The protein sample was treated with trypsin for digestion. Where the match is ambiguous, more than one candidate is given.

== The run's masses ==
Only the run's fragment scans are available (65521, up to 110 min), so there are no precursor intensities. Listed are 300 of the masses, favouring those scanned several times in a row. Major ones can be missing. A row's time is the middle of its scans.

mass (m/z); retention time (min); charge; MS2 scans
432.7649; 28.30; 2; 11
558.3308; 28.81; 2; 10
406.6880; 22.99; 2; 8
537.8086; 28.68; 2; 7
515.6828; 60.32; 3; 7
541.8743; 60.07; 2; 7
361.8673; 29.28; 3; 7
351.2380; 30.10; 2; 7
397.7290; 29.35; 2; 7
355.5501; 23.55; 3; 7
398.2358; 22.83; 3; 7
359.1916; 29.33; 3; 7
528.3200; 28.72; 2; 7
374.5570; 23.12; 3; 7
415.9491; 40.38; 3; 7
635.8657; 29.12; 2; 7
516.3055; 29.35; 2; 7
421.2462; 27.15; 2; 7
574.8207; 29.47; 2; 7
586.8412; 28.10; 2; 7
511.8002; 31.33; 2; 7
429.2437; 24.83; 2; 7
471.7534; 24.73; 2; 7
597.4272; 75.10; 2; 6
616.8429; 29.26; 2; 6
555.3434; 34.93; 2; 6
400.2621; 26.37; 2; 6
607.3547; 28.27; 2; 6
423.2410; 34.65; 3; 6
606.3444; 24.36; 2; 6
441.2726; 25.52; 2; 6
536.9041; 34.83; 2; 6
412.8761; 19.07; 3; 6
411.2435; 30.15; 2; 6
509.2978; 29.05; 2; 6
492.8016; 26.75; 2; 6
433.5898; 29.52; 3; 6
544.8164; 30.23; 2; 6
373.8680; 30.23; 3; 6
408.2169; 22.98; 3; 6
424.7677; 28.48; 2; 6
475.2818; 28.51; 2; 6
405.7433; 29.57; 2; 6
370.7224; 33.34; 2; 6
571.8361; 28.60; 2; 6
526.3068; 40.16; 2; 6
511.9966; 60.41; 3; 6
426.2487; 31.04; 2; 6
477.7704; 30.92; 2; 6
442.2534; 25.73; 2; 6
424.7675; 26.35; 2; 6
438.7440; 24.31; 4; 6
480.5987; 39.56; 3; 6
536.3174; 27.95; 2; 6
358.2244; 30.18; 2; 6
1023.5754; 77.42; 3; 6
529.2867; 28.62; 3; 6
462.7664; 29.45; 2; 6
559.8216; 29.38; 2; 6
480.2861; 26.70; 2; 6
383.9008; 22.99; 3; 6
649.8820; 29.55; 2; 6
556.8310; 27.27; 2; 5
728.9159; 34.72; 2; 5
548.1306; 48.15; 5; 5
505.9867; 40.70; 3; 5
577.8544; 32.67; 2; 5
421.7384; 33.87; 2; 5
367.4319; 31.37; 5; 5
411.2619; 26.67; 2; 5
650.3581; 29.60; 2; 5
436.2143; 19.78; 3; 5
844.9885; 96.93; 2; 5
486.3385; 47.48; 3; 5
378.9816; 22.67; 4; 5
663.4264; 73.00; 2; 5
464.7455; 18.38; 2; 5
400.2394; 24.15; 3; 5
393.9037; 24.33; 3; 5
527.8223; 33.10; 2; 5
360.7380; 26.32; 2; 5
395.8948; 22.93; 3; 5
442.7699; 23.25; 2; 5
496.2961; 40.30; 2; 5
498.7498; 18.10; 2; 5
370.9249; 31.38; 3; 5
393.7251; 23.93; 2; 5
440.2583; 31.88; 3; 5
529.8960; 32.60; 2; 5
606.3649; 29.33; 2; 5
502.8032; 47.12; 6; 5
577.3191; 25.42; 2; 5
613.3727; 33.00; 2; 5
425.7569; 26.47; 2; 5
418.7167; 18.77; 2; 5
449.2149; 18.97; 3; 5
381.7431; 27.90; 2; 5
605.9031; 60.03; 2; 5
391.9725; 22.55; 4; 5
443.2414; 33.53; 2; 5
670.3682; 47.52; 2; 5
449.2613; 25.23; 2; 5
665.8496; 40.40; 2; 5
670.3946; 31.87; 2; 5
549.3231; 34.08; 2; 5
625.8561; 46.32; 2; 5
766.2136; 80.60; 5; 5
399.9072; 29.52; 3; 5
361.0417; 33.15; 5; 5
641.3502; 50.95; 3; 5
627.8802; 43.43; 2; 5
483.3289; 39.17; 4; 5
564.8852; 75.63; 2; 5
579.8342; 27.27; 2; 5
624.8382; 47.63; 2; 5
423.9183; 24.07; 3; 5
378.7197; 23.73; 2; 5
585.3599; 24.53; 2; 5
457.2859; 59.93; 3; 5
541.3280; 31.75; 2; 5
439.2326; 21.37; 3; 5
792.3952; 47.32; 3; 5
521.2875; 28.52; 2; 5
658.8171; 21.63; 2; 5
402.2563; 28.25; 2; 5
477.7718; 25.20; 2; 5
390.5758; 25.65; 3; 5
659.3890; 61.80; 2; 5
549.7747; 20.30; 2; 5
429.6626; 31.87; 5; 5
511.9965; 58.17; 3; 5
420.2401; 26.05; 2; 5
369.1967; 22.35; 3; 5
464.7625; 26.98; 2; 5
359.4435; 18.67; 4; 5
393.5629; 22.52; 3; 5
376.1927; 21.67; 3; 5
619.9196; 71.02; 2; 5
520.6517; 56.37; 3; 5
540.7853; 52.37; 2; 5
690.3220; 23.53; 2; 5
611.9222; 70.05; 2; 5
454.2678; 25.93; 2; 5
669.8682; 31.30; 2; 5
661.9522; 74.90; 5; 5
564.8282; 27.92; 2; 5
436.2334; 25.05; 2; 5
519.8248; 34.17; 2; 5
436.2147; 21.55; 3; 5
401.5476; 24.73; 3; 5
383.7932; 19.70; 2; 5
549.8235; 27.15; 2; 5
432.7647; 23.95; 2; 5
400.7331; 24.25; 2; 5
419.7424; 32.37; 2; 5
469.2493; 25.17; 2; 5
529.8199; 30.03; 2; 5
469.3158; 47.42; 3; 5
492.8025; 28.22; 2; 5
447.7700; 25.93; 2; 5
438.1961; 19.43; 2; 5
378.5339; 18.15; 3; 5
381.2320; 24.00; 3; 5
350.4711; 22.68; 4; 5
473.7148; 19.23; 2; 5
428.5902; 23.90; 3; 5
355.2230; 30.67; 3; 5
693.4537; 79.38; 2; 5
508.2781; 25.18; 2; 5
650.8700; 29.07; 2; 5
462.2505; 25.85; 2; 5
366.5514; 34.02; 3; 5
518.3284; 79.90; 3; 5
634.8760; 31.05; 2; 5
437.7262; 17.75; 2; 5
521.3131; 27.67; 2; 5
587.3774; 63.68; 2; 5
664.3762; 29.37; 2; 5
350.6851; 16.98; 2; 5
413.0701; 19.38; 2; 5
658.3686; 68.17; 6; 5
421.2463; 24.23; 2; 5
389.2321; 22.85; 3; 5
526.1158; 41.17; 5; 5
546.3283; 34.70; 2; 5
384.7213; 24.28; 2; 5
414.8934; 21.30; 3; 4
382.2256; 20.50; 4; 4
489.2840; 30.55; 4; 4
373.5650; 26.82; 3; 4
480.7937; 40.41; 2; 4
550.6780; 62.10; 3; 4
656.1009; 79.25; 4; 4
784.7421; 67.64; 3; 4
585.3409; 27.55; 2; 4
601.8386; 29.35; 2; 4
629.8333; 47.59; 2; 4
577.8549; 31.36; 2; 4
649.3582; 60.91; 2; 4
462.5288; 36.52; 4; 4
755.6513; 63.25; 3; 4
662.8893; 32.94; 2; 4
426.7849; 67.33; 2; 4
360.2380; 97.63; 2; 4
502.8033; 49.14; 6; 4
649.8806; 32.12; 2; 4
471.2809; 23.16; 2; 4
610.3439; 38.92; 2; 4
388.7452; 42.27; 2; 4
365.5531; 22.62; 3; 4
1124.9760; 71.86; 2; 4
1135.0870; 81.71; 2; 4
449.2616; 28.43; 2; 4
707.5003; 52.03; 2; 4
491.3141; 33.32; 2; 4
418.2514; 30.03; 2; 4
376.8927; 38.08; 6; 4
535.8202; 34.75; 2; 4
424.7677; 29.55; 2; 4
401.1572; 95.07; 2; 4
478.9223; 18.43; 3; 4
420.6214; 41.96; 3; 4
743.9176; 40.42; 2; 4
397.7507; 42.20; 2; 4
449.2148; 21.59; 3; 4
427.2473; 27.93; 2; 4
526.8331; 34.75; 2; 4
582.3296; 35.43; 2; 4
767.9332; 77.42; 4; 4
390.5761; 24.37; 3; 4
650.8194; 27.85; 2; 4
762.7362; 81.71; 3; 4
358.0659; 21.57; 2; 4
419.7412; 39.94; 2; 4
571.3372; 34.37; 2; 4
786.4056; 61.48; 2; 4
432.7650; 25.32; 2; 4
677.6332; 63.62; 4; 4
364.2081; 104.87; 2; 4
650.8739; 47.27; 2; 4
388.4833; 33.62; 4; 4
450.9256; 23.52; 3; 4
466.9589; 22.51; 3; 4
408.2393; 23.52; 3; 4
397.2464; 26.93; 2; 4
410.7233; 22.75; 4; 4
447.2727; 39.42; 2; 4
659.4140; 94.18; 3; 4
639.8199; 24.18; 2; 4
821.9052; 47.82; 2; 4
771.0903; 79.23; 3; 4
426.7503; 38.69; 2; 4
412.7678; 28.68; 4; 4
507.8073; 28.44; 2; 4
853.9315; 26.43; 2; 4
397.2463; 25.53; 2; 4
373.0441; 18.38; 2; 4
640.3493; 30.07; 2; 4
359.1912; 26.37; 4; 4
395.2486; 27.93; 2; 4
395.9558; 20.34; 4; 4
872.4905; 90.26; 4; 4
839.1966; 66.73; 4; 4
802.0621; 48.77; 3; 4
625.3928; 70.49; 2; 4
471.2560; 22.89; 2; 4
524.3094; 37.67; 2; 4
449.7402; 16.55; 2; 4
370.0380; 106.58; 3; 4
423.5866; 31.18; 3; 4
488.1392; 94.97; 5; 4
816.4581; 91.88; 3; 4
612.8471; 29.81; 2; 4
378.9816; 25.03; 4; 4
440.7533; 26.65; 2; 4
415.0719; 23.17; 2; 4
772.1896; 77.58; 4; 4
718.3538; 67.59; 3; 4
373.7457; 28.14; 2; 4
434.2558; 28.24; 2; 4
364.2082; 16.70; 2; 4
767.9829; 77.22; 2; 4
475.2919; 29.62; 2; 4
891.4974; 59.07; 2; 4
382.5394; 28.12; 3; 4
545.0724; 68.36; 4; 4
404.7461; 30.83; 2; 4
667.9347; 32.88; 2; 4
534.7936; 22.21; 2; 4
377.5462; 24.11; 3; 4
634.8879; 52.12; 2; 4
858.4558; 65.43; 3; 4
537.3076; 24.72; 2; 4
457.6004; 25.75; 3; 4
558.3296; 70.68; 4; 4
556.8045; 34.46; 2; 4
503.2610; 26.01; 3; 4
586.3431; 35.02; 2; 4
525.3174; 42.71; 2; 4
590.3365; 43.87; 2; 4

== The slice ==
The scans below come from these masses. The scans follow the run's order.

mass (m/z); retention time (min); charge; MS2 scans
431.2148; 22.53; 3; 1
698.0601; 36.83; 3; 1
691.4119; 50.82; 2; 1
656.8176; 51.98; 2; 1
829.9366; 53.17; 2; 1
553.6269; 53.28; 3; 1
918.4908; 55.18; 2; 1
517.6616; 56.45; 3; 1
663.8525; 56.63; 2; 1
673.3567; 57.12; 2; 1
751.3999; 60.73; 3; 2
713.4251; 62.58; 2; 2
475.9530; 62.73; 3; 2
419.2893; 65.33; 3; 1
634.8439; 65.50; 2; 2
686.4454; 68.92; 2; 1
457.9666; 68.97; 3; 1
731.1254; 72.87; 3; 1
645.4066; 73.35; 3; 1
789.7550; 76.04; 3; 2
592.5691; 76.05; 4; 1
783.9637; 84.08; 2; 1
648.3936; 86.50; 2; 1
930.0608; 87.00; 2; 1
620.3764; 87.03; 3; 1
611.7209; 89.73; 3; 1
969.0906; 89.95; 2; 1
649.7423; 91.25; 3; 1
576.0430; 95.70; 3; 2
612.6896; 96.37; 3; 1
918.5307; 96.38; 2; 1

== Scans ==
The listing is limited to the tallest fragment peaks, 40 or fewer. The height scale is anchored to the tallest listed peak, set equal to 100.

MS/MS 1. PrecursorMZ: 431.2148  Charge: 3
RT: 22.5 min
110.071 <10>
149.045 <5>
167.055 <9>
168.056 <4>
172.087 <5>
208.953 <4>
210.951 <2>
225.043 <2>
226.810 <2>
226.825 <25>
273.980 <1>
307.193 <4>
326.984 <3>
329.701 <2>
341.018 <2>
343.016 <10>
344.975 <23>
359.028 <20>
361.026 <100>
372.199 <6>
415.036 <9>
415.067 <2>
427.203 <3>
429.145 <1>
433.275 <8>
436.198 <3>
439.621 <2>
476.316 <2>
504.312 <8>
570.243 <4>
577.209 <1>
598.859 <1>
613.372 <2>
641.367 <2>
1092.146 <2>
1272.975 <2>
Possible identities: unknown

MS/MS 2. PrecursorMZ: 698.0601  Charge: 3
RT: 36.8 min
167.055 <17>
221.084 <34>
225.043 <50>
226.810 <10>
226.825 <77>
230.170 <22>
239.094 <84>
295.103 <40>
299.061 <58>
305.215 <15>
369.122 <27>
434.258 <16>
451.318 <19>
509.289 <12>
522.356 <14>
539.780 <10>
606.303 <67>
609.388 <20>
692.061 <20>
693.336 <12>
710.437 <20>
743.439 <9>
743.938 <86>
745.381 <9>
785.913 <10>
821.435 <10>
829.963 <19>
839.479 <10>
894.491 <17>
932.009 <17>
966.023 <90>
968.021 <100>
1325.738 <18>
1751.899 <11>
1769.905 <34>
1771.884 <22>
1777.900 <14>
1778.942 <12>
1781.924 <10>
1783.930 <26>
Possible identities:
* [TMTpro]-EGN[Deamidated]SAGK[TMTpro]ETSAK[TMTpro] (0.98)
Peak annotations:
305.22  whole tag
434.26  b1
451.32  y1
522.36  y2
606.30  b3
609.39  y3
692.06  prec-H2O³⁺
693.34  b4
710.44  y4
743.94  y9²⁺
785.91  b10²⁺
821.44  b11²⁺
829.96  y11²⁺
839.48  y5

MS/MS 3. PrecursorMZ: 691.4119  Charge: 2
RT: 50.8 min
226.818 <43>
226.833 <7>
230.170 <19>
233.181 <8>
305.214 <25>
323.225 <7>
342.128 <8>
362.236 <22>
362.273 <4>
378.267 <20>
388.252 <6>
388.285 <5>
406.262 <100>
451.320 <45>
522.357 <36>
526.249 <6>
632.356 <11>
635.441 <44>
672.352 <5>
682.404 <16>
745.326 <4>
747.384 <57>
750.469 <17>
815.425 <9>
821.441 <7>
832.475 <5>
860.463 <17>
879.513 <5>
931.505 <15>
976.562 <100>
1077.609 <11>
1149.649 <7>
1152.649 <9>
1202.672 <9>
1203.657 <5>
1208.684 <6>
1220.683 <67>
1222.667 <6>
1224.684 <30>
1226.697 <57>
Possible identities:
* [TMTpro]-TPEDLAK[TMTpro] (0.99)
Peak annotations:
305.21  whole tag
342.13  internal PED
378.27  a1
406.26  b1
451.32  y1
522.36  y2
526.25  internal PEDLA
632.36  b3
635.44  y3
682.40  prec-H2O²⁺
747.38  b4
750.47  y4
832.48  a5
860.46  b5
879.51  y5
931.51  b6
976.56  y6

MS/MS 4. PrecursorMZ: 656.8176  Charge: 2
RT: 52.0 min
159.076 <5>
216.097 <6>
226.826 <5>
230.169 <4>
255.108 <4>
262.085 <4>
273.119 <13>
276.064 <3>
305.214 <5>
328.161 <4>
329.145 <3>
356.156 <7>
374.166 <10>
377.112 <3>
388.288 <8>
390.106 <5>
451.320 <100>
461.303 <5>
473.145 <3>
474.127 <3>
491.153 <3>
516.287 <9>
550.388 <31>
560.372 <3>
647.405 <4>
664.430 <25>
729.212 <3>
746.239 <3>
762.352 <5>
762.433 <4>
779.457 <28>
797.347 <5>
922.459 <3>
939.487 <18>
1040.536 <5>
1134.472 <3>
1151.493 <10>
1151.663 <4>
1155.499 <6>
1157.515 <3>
Possible identities:
* [TMTpro]-MDMDLNNR (0.90)
Peak annotations:
305.21  whole tag
516.29  y4
762.35  y6
797.35  b4

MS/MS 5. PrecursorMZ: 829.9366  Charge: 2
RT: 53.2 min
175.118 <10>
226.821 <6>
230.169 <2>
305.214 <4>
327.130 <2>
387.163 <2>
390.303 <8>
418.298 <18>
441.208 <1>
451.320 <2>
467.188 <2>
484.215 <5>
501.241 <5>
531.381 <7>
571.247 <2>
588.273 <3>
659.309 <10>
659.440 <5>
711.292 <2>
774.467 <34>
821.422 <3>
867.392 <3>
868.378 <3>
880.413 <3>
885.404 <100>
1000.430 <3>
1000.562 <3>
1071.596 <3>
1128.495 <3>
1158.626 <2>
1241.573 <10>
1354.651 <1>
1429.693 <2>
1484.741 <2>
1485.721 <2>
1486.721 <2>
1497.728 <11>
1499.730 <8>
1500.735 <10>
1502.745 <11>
Possible identities:
* [TMTpro]-ILQDPEASPNDR (0.99)
Peak annotations:
175.12  y1
305.21  whole tag
327.13  internal PND
387.16  y3-NH3
390.30  a1
418.30  b1
484.22  y4-NH3
501.24  y4
531.38  b2
571.25  y5-NH3
588.27  y5
659.31  y6
659.44  b3
774.47  b4
821.42  prec-NH3²⁺
867.39  y8-H2O
868.38  y8-NH3
885.40  y8
1000.43  y9
1000.56  b6
1071.60  b7
1128.50  y10
1158.63  b8
1241.57  y11
1484.74  b11

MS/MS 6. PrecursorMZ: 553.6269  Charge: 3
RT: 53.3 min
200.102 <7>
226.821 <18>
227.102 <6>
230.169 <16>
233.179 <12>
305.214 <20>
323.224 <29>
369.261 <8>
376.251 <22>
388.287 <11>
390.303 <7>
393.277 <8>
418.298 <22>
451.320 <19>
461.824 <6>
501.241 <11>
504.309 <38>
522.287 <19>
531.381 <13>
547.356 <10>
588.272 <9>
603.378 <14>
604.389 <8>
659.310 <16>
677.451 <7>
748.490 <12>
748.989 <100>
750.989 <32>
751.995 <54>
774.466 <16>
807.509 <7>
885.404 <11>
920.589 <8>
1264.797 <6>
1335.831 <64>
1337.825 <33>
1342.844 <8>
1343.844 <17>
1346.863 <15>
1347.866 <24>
Same neutral mass as scan 5, at another charge and at about the same time. The peaks in common include that scan's b1, b2, b4, y4, y5, y6 and y8.
Possible identities:
* [TMTpro]-ILQDPEASPNDR (0.90)
Peak annotations:
305.21  whole tag
390.30  a1
418.30  b1
501.24  y4
531.38  b2
588.27  y5
659.31  y6
774.47  b4
885.40  y8

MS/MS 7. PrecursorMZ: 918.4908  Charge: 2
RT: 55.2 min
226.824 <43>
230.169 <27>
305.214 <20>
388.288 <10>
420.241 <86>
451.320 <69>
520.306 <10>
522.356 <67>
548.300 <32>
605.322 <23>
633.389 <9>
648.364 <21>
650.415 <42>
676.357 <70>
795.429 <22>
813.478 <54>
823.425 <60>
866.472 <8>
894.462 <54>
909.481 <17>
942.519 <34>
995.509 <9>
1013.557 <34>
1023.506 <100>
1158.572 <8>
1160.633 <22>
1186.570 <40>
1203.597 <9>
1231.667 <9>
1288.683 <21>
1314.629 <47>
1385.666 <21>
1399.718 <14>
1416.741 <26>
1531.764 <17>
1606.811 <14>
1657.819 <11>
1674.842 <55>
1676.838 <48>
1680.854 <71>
Possible identities:
* [TMTpro]-DQGAFAEYQAK[TMTpro] (0.99)
Peak annotations:
305.21  whole tag
420.24  b1
451.32  y1
520.31  a2
522.36  y2
548.30  b2
605.32  b3
633.39  y3-NH3
648.36  a4
650.42  y3
676.36  b4
795.43  a5
813.48  y4
823.43  b5
866.47  a6
894.46  b6
909.48  prec-H2O²⁺
942.52  y5
995.51  a7
1013.56  y6
1023.51  b7
1158.57  a8
1160.63  y7
1186.57  b8
1231.67  y8
1288.68  y9
1314.63  b9
1385.67  b10
1399.72  y10-NH3
1416.74  y10

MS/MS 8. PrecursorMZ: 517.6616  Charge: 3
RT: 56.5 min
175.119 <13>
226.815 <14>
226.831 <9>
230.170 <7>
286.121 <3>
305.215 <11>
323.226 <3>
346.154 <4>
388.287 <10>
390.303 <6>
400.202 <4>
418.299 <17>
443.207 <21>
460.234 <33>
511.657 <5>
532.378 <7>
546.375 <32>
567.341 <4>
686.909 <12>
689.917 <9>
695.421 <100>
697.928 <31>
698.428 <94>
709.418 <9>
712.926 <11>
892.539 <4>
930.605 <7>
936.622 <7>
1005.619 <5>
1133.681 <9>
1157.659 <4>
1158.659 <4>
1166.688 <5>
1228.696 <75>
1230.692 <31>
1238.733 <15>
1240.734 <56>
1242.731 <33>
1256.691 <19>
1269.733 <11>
Possible identities:
* [TMTpro]-LQLK[TMTpro]PGMR (0.99)
Peak annotations:
175.12  y1
286.12  internal PGM
305.22  whole tag
346.15  y3-NH3
390.30  a1
418.30  b1
443.21  y4-NH3
460.23  y4
511.66  prec-H2O³⁺
546.38  b4²⁺
567.34  y7²⁺
892.54  y5
1005.62  y6
1133.68  y7

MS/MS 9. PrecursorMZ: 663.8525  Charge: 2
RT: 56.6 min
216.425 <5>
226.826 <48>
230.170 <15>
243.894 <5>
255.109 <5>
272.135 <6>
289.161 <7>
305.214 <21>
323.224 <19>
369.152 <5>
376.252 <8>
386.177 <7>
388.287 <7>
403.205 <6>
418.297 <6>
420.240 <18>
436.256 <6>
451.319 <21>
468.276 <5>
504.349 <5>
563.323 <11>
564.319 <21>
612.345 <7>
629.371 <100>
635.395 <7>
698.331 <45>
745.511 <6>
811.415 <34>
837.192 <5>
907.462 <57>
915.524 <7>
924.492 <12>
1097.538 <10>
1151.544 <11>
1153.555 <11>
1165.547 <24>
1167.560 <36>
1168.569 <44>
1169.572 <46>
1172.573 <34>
Possible identities:
* [TMTpro]-DYDLLNNR (0.99)
Peak annotations:
272.14  y2-NH3
289.16  y2
305.21  whole tag
386.18  y3-NH3
403.21  y3
420.24  b1
612.35  y5-NH3
629.37  y5
698.33  b3
811.42  b4
907.46  y7
924.49  b5

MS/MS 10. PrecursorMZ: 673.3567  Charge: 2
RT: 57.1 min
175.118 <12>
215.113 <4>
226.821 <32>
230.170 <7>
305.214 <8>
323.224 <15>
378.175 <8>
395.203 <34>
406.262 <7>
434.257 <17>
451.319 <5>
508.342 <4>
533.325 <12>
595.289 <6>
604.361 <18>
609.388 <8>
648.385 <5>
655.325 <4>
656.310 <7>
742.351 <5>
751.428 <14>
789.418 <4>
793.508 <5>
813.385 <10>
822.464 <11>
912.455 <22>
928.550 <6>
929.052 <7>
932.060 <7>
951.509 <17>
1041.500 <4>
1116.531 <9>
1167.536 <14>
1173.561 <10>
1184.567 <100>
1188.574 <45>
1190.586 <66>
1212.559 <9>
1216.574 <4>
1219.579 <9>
Possible identities:
* [TMTpro]-EVAFAEYGR (0.99)
Peak annotations:
175.12  y1
215.11  y2-NH3
305.21  whole tag
378.18  y3-NH3
395.20  y3
406.26  a1
434.26  b1
533.33  b2
604.36  b3
742.35  y6
751.43  b4
813.39  y7
822.46  b5
912.46  y8
951.51  b6

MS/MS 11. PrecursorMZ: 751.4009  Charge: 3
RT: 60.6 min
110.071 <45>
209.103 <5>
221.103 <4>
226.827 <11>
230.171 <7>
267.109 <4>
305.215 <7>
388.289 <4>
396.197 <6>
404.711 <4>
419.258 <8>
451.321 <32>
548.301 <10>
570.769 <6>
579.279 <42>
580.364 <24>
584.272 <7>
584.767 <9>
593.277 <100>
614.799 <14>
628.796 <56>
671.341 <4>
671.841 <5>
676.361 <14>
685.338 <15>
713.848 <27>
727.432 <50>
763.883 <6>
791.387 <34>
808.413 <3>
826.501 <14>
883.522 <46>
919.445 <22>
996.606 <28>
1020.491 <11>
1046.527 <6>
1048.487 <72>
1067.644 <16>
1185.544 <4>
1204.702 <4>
Possible identities:
* [TMTpro]-NEQDQEHALGVFEK[TMTpro] (0.99)
Peak annotations:
110.07  imm(H)
209.10  internal HA
267.11  internal EH
305.22  whole tag
419.26  b1
451.32  y1
548.30  b2
580.36  y2
584.27  b7-H2O²⁺
584.77  b7-NH3²⁺
593.28  b7²⁺
628.80  b8²⁺
676.36  b3
685.34  b9²⁺
713.85  b10²⁺
727.43  y3
791.39  b4
826.50  y4
883.52  y5
919.45  b5
996.61  y6
1020.49  a6
1048.49  b6
1067.64  y7
1185.54  b7
1204.70  y8

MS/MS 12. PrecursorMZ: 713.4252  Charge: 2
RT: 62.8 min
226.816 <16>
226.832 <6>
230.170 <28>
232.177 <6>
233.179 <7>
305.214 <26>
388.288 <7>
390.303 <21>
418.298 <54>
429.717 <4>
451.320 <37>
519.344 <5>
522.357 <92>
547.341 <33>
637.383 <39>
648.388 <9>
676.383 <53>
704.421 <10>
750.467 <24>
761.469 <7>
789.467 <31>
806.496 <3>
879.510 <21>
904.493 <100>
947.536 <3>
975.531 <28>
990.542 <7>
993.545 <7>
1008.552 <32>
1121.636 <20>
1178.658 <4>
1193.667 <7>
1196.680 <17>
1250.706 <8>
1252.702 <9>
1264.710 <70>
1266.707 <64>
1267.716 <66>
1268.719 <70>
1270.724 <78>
Possible identities:
* [TMTpro]-LEELDAK[TMTpro] (0.99)
Peak annotations:
305.21  whole tag
390.30  a1
418.30  b1
451.32  y1
519.34  a2
522.36  y2
547.34  b2
637.38  y3
648.39  a3
676.38  b3
704.42  prec-H2O²⁺
750.47  y4
761.47  a4
789.47  b4
879.51  y5
904.49  b5
947.54  a6
975.53  b6
990.54  y6-H2O
1008.55  y6

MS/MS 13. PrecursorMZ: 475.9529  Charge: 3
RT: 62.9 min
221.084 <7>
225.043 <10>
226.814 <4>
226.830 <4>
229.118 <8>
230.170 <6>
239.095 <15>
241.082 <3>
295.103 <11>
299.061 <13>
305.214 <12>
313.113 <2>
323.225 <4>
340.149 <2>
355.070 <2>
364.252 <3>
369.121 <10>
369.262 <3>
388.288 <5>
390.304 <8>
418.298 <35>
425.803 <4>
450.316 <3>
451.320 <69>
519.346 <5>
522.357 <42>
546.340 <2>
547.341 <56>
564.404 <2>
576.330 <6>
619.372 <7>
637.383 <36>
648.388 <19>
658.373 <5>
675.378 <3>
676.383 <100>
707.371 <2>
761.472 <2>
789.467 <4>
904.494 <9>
The same neutral mass as scan 12, at another charge and at about the same time. The peaks in common include scan 12's b1, b2, b3, b4, b5, y1, y2 and y3.
Possible identities:
* [TMTpro]-LEELDAK[TMTpro] (0.99)
Peak annotations:
229.12  internal LD
305.21  whole tag
390.30  a1
418.30  b1
451.32  y1
519.35  a2
522.36  y2
547.34  b2
619.37  y3-H2O
637.38  y3
648.39  a3
658.37  b3-H2O
676.38  b3
761.47  a4
789.47  b4
904.49  b5

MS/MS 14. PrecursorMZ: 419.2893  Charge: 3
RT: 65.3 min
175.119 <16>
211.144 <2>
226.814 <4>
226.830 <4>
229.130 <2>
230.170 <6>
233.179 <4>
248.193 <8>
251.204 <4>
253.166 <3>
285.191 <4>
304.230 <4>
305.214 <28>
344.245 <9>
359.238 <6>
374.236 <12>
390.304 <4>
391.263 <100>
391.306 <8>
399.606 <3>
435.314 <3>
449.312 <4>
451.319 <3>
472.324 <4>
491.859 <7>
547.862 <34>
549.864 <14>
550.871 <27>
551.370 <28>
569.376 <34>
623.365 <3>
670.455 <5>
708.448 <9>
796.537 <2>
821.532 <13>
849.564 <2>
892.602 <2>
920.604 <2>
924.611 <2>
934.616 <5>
Possible identities:
* [TMTpro]-LIRPLLAR (0.98)
Peak annotations:
175.12  y1
229.13  y2-NH3
285.19  y5²⁺
305.21  whole tag
344.25  b3²⁺
359.24  y3
390.30  a1
449.31  b5²⁺
472.32  y4
569.38  y5
670.46  b3-NH3
708.45  y6-NH3
821.53  y7-NH3

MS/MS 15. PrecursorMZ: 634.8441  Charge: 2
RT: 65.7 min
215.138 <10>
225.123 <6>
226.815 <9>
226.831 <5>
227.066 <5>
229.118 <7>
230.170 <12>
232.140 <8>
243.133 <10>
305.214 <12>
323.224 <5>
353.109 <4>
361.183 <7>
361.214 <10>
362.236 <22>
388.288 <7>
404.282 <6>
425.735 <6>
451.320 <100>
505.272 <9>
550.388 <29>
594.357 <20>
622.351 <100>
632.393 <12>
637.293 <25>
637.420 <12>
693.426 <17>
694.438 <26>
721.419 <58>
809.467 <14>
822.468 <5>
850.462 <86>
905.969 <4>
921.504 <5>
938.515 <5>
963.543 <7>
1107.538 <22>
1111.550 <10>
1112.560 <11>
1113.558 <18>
Possible identities:
* [TMTpro]-VLDFEEGR (0.90)
Peak annotations:
232.14  y2
305.21  whole tag
361.18  y3
404.28  b1
632.39  b3
637.29  y5
Probable co-eluting peptide: [TMTpro]-GPYVELEDGSVK[TMTpro], charge 3, m/z 634.36; its peaks: y1 451.32, y2 550.39, b3 622.35, y3 637.42, y4 694.44, b4 721.42, y5 809.47, b5 850.46, y6 938.52, b6 963.54

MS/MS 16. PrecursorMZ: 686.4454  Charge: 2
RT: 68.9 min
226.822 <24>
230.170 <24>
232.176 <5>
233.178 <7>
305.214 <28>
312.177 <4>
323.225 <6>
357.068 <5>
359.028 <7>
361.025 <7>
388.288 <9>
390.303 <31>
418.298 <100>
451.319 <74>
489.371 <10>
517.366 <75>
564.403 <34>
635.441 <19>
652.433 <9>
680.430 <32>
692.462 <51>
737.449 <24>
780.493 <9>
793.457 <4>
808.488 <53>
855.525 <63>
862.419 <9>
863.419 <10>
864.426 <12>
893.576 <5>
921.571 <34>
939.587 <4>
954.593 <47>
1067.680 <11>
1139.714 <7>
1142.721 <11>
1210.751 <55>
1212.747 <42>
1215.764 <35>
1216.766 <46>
Possible identities:
* [TMTpro]-LVYGAIK[TMTpro] (0.99)
Peak annotations:
305.21  whole tag
390.30  a1
418.30  b1
451.32  y1
489.37  a2
517.37  b2
564.40  y2
635.44  y3
652.43  a3
680.43  b3
692.46  y4
737.45  b4
780.49  a5
808.49  b5
855.53  y5
893.58  a6
921.57  b6
954.59  y6

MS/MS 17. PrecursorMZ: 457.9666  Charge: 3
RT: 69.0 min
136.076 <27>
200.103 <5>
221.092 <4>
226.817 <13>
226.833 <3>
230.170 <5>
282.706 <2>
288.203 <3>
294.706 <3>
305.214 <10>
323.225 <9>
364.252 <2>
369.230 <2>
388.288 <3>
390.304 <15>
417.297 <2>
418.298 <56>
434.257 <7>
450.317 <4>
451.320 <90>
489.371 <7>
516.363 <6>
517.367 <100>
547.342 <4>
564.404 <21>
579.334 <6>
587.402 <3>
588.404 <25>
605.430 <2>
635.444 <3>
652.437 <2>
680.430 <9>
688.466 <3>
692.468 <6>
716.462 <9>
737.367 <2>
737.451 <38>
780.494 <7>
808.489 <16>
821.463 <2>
The same neutral mass as scan 16, at another charge and at about the same time. Shared peaks include that scan's b2, b3, b4, b5, y1, y2, y3 and y4.
Possible identities:
* [TMTpro]-LVYGAIK[TMTpro] (0.99)
Peak annotations:
136.08  imm(Y)
221.09  internal YG
282.71  y2²⁺
305.21  whole tag
390.30  a1
418.30  b1
451.32  y1
489.37  a2
517.37  b2
564.40  y2
635.44  y3
652.44  a3
680.43  b3
692.47  y4
737.45  b4
780.49  a5
808.49  b5

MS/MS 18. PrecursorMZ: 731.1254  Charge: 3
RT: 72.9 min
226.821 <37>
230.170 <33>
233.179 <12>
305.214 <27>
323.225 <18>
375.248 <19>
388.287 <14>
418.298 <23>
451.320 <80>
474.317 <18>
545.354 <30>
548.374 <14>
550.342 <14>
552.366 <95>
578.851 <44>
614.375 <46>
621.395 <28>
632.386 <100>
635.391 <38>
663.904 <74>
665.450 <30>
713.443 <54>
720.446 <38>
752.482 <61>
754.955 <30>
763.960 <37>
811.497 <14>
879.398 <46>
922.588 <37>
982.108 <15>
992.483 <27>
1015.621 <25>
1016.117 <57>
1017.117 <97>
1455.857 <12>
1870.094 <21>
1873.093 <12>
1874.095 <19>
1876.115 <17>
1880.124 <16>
Possible identities:
* [TMTpro]-K[TMTpro]FGGTGLGLSITK[TMTpro] (0.99)
Peak annotations:
305.21  whole tag
451.32  y1
550.34  b5²⁺
552.37  y2
578.85  b6²⁺
635.39  b7²⁺
663.90  b8²⁺
665.45  y3
720.45  b9²⁺
752.48  y4
754.96  b10-H2O²⁺
763.96  b10²⁺
811.50  b11-H2O²⁺
922.59  y6

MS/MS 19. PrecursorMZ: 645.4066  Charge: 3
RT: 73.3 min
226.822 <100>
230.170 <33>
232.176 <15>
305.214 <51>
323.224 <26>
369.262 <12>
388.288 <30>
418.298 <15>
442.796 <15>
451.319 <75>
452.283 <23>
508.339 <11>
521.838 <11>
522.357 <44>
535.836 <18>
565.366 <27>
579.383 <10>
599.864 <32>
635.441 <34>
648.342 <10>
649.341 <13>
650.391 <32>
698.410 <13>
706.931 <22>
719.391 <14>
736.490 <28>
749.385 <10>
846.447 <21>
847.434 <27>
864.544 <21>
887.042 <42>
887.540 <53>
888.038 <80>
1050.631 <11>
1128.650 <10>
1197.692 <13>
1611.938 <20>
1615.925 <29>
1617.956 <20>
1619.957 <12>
Possible identities:
* [TMTpro]-K[TMTpro]FWQTLAK[TMTpro] (0.99)
Peak annotations:
305.21  whole tag
369.26  b1²⁺
442.80  b2²⁺
451.32  y1
522.36  y2
535.84  b3²⁺
599.86  b4²⁺
635.44  y3
650.39  b5²⁺
706.93  b6²⁺
736.49  y4
864.54  y5
1050.63  y6
1197.69  y7

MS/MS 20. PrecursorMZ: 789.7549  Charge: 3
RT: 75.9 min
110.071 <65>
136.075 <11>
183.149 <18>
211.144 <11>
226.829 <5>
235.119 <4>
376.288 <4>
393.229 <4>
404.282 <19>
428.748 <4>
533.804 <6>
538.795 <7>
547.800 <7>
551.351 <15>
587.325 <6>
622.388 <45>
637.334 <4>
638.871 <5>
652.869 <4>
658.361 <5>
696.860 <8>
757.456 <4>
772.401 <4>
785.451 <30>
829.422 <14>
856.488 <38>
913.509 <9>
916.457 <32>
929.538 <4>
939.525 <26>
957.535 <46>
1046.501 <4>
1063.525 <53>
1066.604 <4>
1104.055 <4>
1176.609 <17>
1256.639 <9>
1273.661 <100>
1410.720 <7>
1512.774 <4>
Possible identities:
* [TMTpro]-VFAYATHPIFSGNAANNLR (0.99)
Peak annotations:
110.07  imm(H)
136.08  imm(Y)
183.15  internal PI-CO
211.14  internal PI
235.12  internal HP
376.29  a1
404.28  b1
538.80  b7-H2O²⁺
547.80  b7²⁺
551.35  b2
587.33  y5
622.39  b3
637.33  y12²⁺
652.87  b9²⁺
658.36  y6
696.86  y13-H2O²⁺
757.46  a4
772.40  y7
785.45  b4
829.42  y8
856.49  b5
916.46  y9
929.54  a6
939.53  b6-H2O
957.54  b6
1046.50  y10-NH3
1063.53  y10
1176.61  y11
1256.64  y12-NH3
1273.66  y12
1410.72  y13

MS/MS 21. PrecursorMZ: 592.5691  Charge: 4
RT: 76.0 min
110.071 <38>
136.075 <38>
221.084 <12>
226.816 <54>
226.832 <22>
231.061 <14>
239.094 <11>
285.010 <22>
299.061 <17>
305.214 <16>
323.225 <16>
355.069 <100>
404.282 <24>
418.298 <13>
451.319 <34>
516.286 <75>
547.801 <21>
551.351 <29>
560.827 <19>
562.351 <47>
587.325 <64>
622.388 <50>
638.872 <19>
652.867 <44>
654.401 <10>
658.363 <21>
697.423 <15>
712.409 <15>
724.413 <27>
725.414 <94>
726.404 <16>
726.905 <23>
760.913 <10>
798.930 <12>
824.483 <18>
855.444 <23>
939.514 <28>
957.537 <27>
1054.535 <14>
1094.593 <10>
The same neutral mass as scan 20, in a different charge state and at about the same time. Shared peaks include scan 20's b1, b2, b3, b6, b7²⁺, b9²⁺, y5 and y6.
Possible identities:
* [TMTpro]-VFAYATHPIFSGNAANNLR (0.99)
Peak annotations:
110.07  imm(H)
136.08  imm(Y)
305.21  whole tag
404.28  b1
516.29  y4
547.80  b7²⁺
551.35  b2
587.33  y5
622.39  b3
652.87  b9²⁺
658.36  y6
726.40  b10²⁺
726.91  b10²⁺ 13C
760.91  b11-H2O²⁺
855.44  b13²⁺
957.54  b6
1094.59  b7
Probable co-eluting peptide: [TMTpro]-SLGYVDDL, charge 2, m/z 593.32; its peaks: b3 562.35, b4 725.41, b5 824.48, b6 939.51, b7 1054.54

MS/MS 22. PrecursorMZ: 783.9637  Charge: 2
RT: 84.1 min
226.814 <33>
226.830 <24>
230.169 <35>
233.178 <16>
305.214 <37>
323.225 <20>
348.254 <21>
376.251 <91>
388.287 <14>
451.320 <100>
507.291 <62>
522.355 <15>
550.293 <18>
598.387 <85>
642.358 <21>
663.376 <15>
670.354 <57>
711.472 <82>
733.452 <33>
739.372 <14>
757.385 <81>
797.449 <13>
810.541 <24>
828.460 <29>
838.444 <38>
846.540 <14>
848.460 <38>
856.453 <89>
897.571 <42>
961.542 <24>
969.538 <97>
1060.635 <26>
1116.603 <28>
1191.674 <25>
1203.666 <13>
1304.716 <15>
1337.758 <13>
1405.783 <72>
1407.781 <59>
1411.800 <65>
Possible identities:
* [TMTpro]-AMYSVLFK[TMTpro] (0.99)
Peak annotations:
305.21  whole tag
348.25  a1
376.25  b1
451.32  y1
507.29  b2
598.39  y2
642.36  a3
670.35  b3
711.47  y3
739.37  b4-H2O
757.39  b4
810.54  y4
828.46  a5
838.44  b5-H2O
856.45  b5
897.57  y5
969.54  b6
1060.64  y6
1116.60  b7
1191.67  y7
Probable co-eluting peptide: [TMTpro]-MNIGQILETHLGM[Oxidation]AAK[TMTpro], charge 3, m/z 784.44; its peaks: y2 522.36, b2 550.29, b3 663.38, y5 797.45, b5 848.46, b6 961.54, b8 1203.67, b9 1304.72

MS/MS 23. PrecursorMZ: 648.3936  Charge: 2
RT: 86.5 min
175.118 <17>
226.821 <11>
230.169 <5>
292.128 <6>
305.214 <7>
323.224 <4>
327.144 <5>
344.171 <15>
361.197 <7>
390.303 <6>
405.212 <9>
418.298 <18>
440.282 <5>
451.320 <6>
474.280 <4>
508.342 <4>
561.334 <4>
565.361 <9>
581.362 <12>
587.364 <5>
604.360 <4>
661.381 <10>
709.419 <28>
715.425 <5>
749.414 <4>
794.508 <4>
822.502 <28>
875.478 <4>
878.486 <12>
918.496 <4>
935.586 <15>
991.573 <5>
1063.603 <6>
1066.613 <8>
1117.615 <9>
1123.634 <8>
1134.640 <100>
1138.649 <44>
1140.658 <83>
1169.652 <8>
Possible identities:
* [TMTpro]-LYQLIWR (0.99)
Peak annotations:
175.12  y1
305.21  whole tag
344.17  y2-NH3
361.20  y2
390.30  a1
405.21  internal YQL
418.30  b1
474.28  y3
581.36  b2
587.36  y4
709.42  b3
715.43  y5
794.51  a4
822.50  b4
878.49  y6
935.59  b5

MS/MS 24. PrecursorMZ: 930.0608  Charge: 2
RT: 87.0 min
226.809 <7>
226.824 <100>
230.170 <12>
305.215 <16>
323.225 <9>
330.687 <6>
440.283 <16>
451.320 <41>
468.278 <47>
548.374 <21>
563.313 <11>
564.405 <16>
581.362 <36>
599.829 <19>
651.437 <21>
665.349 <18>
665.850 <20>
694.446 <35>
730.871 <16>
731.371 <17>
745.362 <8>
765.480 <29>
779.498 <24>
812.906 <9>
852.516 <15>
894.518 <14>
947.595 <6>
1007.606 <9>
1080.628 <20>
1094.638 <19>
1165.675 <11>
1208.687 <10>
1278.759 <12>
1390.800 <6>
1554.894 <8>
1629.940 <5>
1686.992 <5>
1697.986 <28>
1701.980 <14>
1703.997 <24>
Possible identities:
* [TMTpro]-YLLASLDQSLK[TMTpro] (0.75)
* [TMTpro]-YLIASLDQSLK[TMTpro] (0.25)
I/L variants: identical fragment masses.
Peak annotations (first sequence):
305.22  whole tag
440.28  a1
451.32  y1
468.28  b1
564.41  y2
581.36  b2
651.44  y3
694.45  b3
765.48  b4
779.50  y4
852.52  b5
894.52  y5
947.60  b6-H2O
1007.61  y6
1080.63  b7
1094.64  y7
1165.68  y8
1208.69  b8
1278.76  y9
1390.80  b10-H2O

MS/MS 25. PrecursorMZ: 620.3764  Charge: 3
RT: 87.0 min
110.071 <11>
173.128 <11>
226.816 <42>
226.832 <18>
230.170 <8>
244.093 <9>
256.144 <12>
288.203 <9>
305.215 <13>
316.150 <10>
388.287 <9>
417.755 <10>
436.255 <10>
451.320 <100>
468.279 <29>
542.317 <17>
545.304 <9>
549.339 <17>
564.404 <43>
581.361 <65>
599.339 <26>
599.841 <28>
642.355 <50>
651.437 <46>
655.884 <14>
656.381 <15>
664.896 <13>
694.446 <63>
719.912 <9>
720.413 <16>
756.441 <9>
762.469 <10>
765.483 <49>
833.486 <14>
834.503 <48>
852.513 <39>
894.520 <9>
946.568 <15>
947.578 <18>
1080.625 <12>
Possible identities:
* [TMTpro]-YLLASLDQSLK[TMTpro] (0.75)
* [TMTpro]-YLIASLDQSLK[TMTpro] (0.25)
I/L variants: identical fragment masses.
Peak annotations (first sequence):
244.09  internal DQ
305.22  whole tag
316.15  internal SLD
451.32  y1
468.28  b1
564.40  y2
581.36  b2
651.44  y3
694.45  b3
762.47  y4-NH3
765.48  b4
834.50  b5-H2O
852.51  b5
894.52  y5
1080.63  b7

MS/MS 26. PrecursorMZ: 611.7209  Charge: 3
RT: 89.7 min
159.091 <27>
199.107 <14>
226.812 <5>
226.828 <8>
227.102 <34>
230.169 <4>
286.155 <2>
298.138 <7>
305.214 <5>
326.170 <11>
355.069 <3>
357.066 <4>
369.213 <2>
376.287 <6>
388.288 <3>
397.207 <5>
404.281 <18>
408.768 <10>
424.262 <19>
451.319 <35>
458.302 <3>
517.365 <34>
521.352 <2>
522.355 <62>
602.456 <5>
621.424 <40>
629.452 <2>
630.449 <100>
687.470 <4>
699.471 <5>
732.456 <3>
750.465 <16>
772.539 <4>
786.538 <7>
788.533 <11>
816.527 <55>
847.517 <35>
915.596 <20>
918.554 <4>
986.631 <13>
Possible identities:
* [TMTpro]-VLLWVAPEVAK[TMTpro] (0.99)
Peak annotations:
159.09  imm(W)
199.11  internal PE-CO
227.10  internal PE
286.16  internal WV
298.14  internal APE
305.21  whole tag
326.17  internal PEV
376.29  a1
397.21  internal VAPE
404.28  b1
424.26  y5²⁺
451.32  y1
517.37  b2
522.36  y2
602.46  a3
621.42  y3
630.45  b3
732.46  y4-H2O
750.47  y4
788.53  a4
816.53  b4
847.52  y5
915.60  b5
918.55  y6
986.63  b6

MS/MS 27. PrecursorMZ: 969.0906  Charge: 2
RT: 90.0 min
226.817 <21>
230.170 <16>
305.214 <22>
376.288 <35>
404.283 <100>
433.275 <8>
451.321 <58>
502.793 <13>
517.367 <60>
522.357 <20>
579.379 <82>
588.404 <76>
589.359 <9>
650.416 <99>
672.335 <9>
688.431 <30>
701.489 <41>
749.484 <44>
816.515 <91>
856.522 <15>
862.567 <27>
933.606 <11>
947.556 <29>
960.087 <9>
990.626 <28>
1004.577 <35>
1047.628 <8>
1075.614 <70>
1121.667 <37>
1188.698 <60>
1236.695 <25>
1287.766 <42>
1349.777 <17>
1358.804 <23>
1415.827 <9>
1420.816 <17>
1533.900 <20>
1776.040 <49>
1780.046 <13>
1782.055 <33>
Possible identities:
* [TMTpro]-VLALDMGALVAGAK[TMTpro] (0.99)
Peak annotations:
305.21  whole tag
376.29  a1
404.28  b1
451.32  y1
517.37  b2
522.36  y2
579.38  y3
588.40  b3
650.42  y4
701.49  b4
749.48  y5
816.52  b5
862.57  y6
933.61  y7
947.56  b6
960.09  prec-H2O²⁺
990.63  y8
1004.58  b7
1075.61  b8
1121.67  y9
1188.70  b9
1236.70  y10
1287.77  b10
1349.78  y11
1358.80  b11
1415.83  b12
1420.82  y12
1533.90  y13

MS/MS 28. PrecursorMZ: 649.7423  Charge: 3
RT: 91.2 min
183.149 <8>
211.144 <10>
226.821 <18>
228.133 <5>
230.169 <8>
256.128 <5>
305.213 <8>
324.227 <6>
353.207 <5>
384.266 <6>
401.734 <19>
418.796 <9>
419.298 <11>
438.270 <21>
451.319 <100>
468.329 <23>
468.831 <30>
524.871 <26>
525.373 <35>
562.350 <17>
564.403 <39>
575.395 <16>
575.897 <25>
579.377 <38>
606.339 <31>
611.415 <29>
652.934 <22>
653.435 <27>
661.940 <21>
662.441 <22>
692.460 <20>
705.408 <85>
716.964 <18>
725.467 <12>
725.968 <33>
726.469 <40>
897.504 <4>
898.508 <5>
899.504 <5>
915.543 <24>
Possible identities:
* [TMTpro]-DSVVPLLNLIQK[TMTpro] (0.99)
Peak annotations:
305.21  whole tag
324.23  internal PLL
438.27  internal PLLN
451.32  y1
562.35  y2-NH3
579.38  y2
606.34  b3
692.46  y3
705.41  b4
915.54  b6

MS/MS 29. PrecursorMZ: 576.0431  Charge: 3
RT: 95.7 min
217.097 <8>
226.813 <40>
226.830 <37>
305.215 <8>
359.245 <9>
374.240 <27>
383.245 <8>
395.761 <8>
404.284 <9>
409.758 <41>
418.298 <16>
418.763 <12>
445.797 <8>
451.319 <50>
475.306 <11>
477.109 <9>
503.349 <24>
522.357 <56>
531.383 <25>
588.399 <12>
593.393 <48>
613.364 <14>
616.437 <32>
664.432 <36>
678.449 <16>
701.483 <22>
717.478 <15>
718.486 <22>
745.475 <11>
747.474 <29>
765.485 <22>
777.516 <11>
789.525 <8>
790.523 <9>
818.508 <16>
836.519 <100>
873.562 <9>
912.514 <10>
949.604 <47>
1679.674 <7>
Possible identities:
* [TMTpro]-LLFSALLAAAK[TMTpro] (0.99)
Peak annotations:
305.22  whole tag
418.30  b1
451.32  y1
522.36  y2
531.38  b2
593.39  y3
664.43  y4
678.45  b3
747.47  b4-H2O
765.49  b4
777.52  y5
818.51  b5-H2O
836.52  b5
949.60  b6

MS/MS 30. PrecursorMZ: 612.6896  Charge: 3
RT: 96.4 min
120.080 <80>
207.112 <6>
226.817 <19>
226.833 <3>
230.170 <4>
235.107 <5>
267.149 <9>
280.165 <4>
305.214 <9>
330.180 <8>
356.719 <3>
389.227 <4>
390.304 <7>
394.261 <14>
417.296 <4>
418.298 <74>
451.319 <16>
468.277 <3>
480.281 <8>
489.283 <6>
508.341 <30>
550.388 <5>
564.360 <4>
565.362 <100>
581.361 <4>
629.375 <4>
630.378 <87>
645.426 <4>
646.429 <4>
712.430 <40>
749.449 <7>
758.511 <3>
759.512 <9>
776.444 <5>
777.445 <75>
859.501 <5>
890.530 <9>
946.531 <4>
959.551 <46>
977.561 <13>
Possible identities:
* [TMTpro]-LPDFLSFFGGK[TMTpro] (0.99)
Peak annotations:
120.08  imm(F)
207.11  internal SF-CO
235.11  internal SF
305.21  whole tag
356.72  y4²⁺
390.30  a1
418.30  b1
451.32  y1
508.34  y2
565.36  y3
630.38  b3
712.43  y4
749.45  a4
777.45  b4
859.50  y5
890.53  b5
946.53  y6
959.55  b6-H2O
977.56  b6

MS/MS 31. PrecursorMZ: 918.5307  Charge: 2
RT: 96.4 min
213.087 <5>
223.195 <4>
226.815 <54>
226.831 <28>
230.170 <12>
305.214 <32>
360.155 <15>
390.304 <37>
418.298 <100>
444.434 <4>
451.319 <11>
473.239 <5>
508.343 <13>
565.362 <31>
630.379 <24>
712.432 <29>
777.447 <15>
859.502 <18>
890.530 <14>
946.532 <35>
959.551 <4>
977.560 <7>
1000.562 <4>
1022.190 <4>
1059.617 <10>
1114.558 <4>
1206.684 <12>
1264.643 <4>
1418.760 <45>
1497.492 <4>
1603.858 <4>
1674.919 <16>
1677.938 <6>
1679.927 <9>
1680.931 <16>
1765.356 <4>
The same neutral mass as scan 30, at another charge and at about the same time. Recurring here: that scan's b5, b6, y1, y2, y3, y4, y5 and y6.
Possible identities:
* [TMTpro]-LPDFLSFFGGK[TMTpro] (0.99)
Peak annotations:
213.09  internal PD
305.21  whole tag
360.16  internal PDF
390.30  a1
418.30  b1
451.32  y1
473.24  internal PDFL
508.34  y2
565.36  y3
630.38  b3
712.43  y4
777.45  b4
859.50  y5
890.53  b5
946.53  y6
959.55  b6-H2O
977.56  b6
1059.62  y7
1206.68  y8
1418.76  y10

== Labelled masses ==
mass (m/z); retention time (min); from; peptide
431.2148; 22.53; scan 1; not assigned
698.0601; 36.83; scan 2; [TMTpro]-EGN[Deamidated]SAGK[TMTpro]ETSAK[TMTpro]
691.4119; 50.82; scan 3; [TMTpro]-TPEDLAK[TMTpro]
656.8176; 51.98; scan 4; [TMTpro]-MDMDLNNR
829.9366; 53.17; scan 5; [TMTpro]-ILQDPEASPNDR
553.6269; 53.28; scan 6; [TMTpro]-ILQDPEASPNDR
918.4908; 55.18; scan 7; [TMTpro]-DQGAFAEYQAK[TMTpro]
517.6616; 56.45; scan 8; [TMTpro]-LQLK[TMTpro]PGMR
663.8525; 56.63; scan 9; [TMTpro]-DYDLLNNR
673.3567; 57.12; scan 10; [TMTpro]-EVAFAEYGR
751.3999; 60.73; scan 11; [TMTpro]-NEQDQEHALGVFEK[TMTpro]
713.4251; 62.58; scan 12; [TMTpro]-LEELDAK[TMTpro]
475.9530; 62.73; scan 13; [TMTpro]-LEELDAK[TMTpro]
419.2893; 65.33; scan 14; [TMTpro]-LIRPLLAR
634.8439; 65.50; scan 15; [TMTpro]-VLDFEEGR
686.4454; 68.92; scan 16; [TMTpro]-LVYGAIK[TMTpro]
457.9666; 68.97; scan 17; [TMTpro]-LVYGAIK[TMTpro]
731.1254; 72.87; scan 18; [TMTpro]-K[TMTpro]FGGTGLGLSITK[TMTpro]
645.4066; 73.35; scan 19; [TMTpro]-K[TMTpro]FWQTLAK[TMTpro]
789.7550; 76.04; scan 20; [TMTpro]-VFAYATHPIFSGNAANNLR
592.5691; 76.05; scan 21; [TMTpro]-VFAYATHPIFSGNAANNLR
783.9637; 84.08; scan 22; [TMTpro]-AMYSVLFK[TMTpro]
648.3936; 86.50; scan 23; [TMTpro]-LYQLIWR
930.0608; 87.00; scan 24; [TMTpro]-YLLASLDQSLK[TMTpro] (I or L uncertain)
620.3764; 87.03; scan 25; [TMTpro]-YLLASLDQSLK[TMTpro] (I or L uncertain)
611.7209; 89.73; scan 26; [TMTpro]-VLLWVAPEVAK[TMTpro]
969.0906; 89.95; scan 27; [TMTpro]-VLALDMGALVAGAK[TMTpro]
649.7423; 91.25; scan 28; [TMTpro]-DSVVPLLNLIQK[TMTpro]
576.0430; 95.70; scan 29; [TMTpro]-LLFSALLAAAK[TMTpro]
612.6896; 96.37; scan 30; [TMTpro]-LPDFLSFFGGK[TMTpro]
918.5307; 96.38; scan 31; [TMTpro]-LPDFLSFFGGK[TMTpro]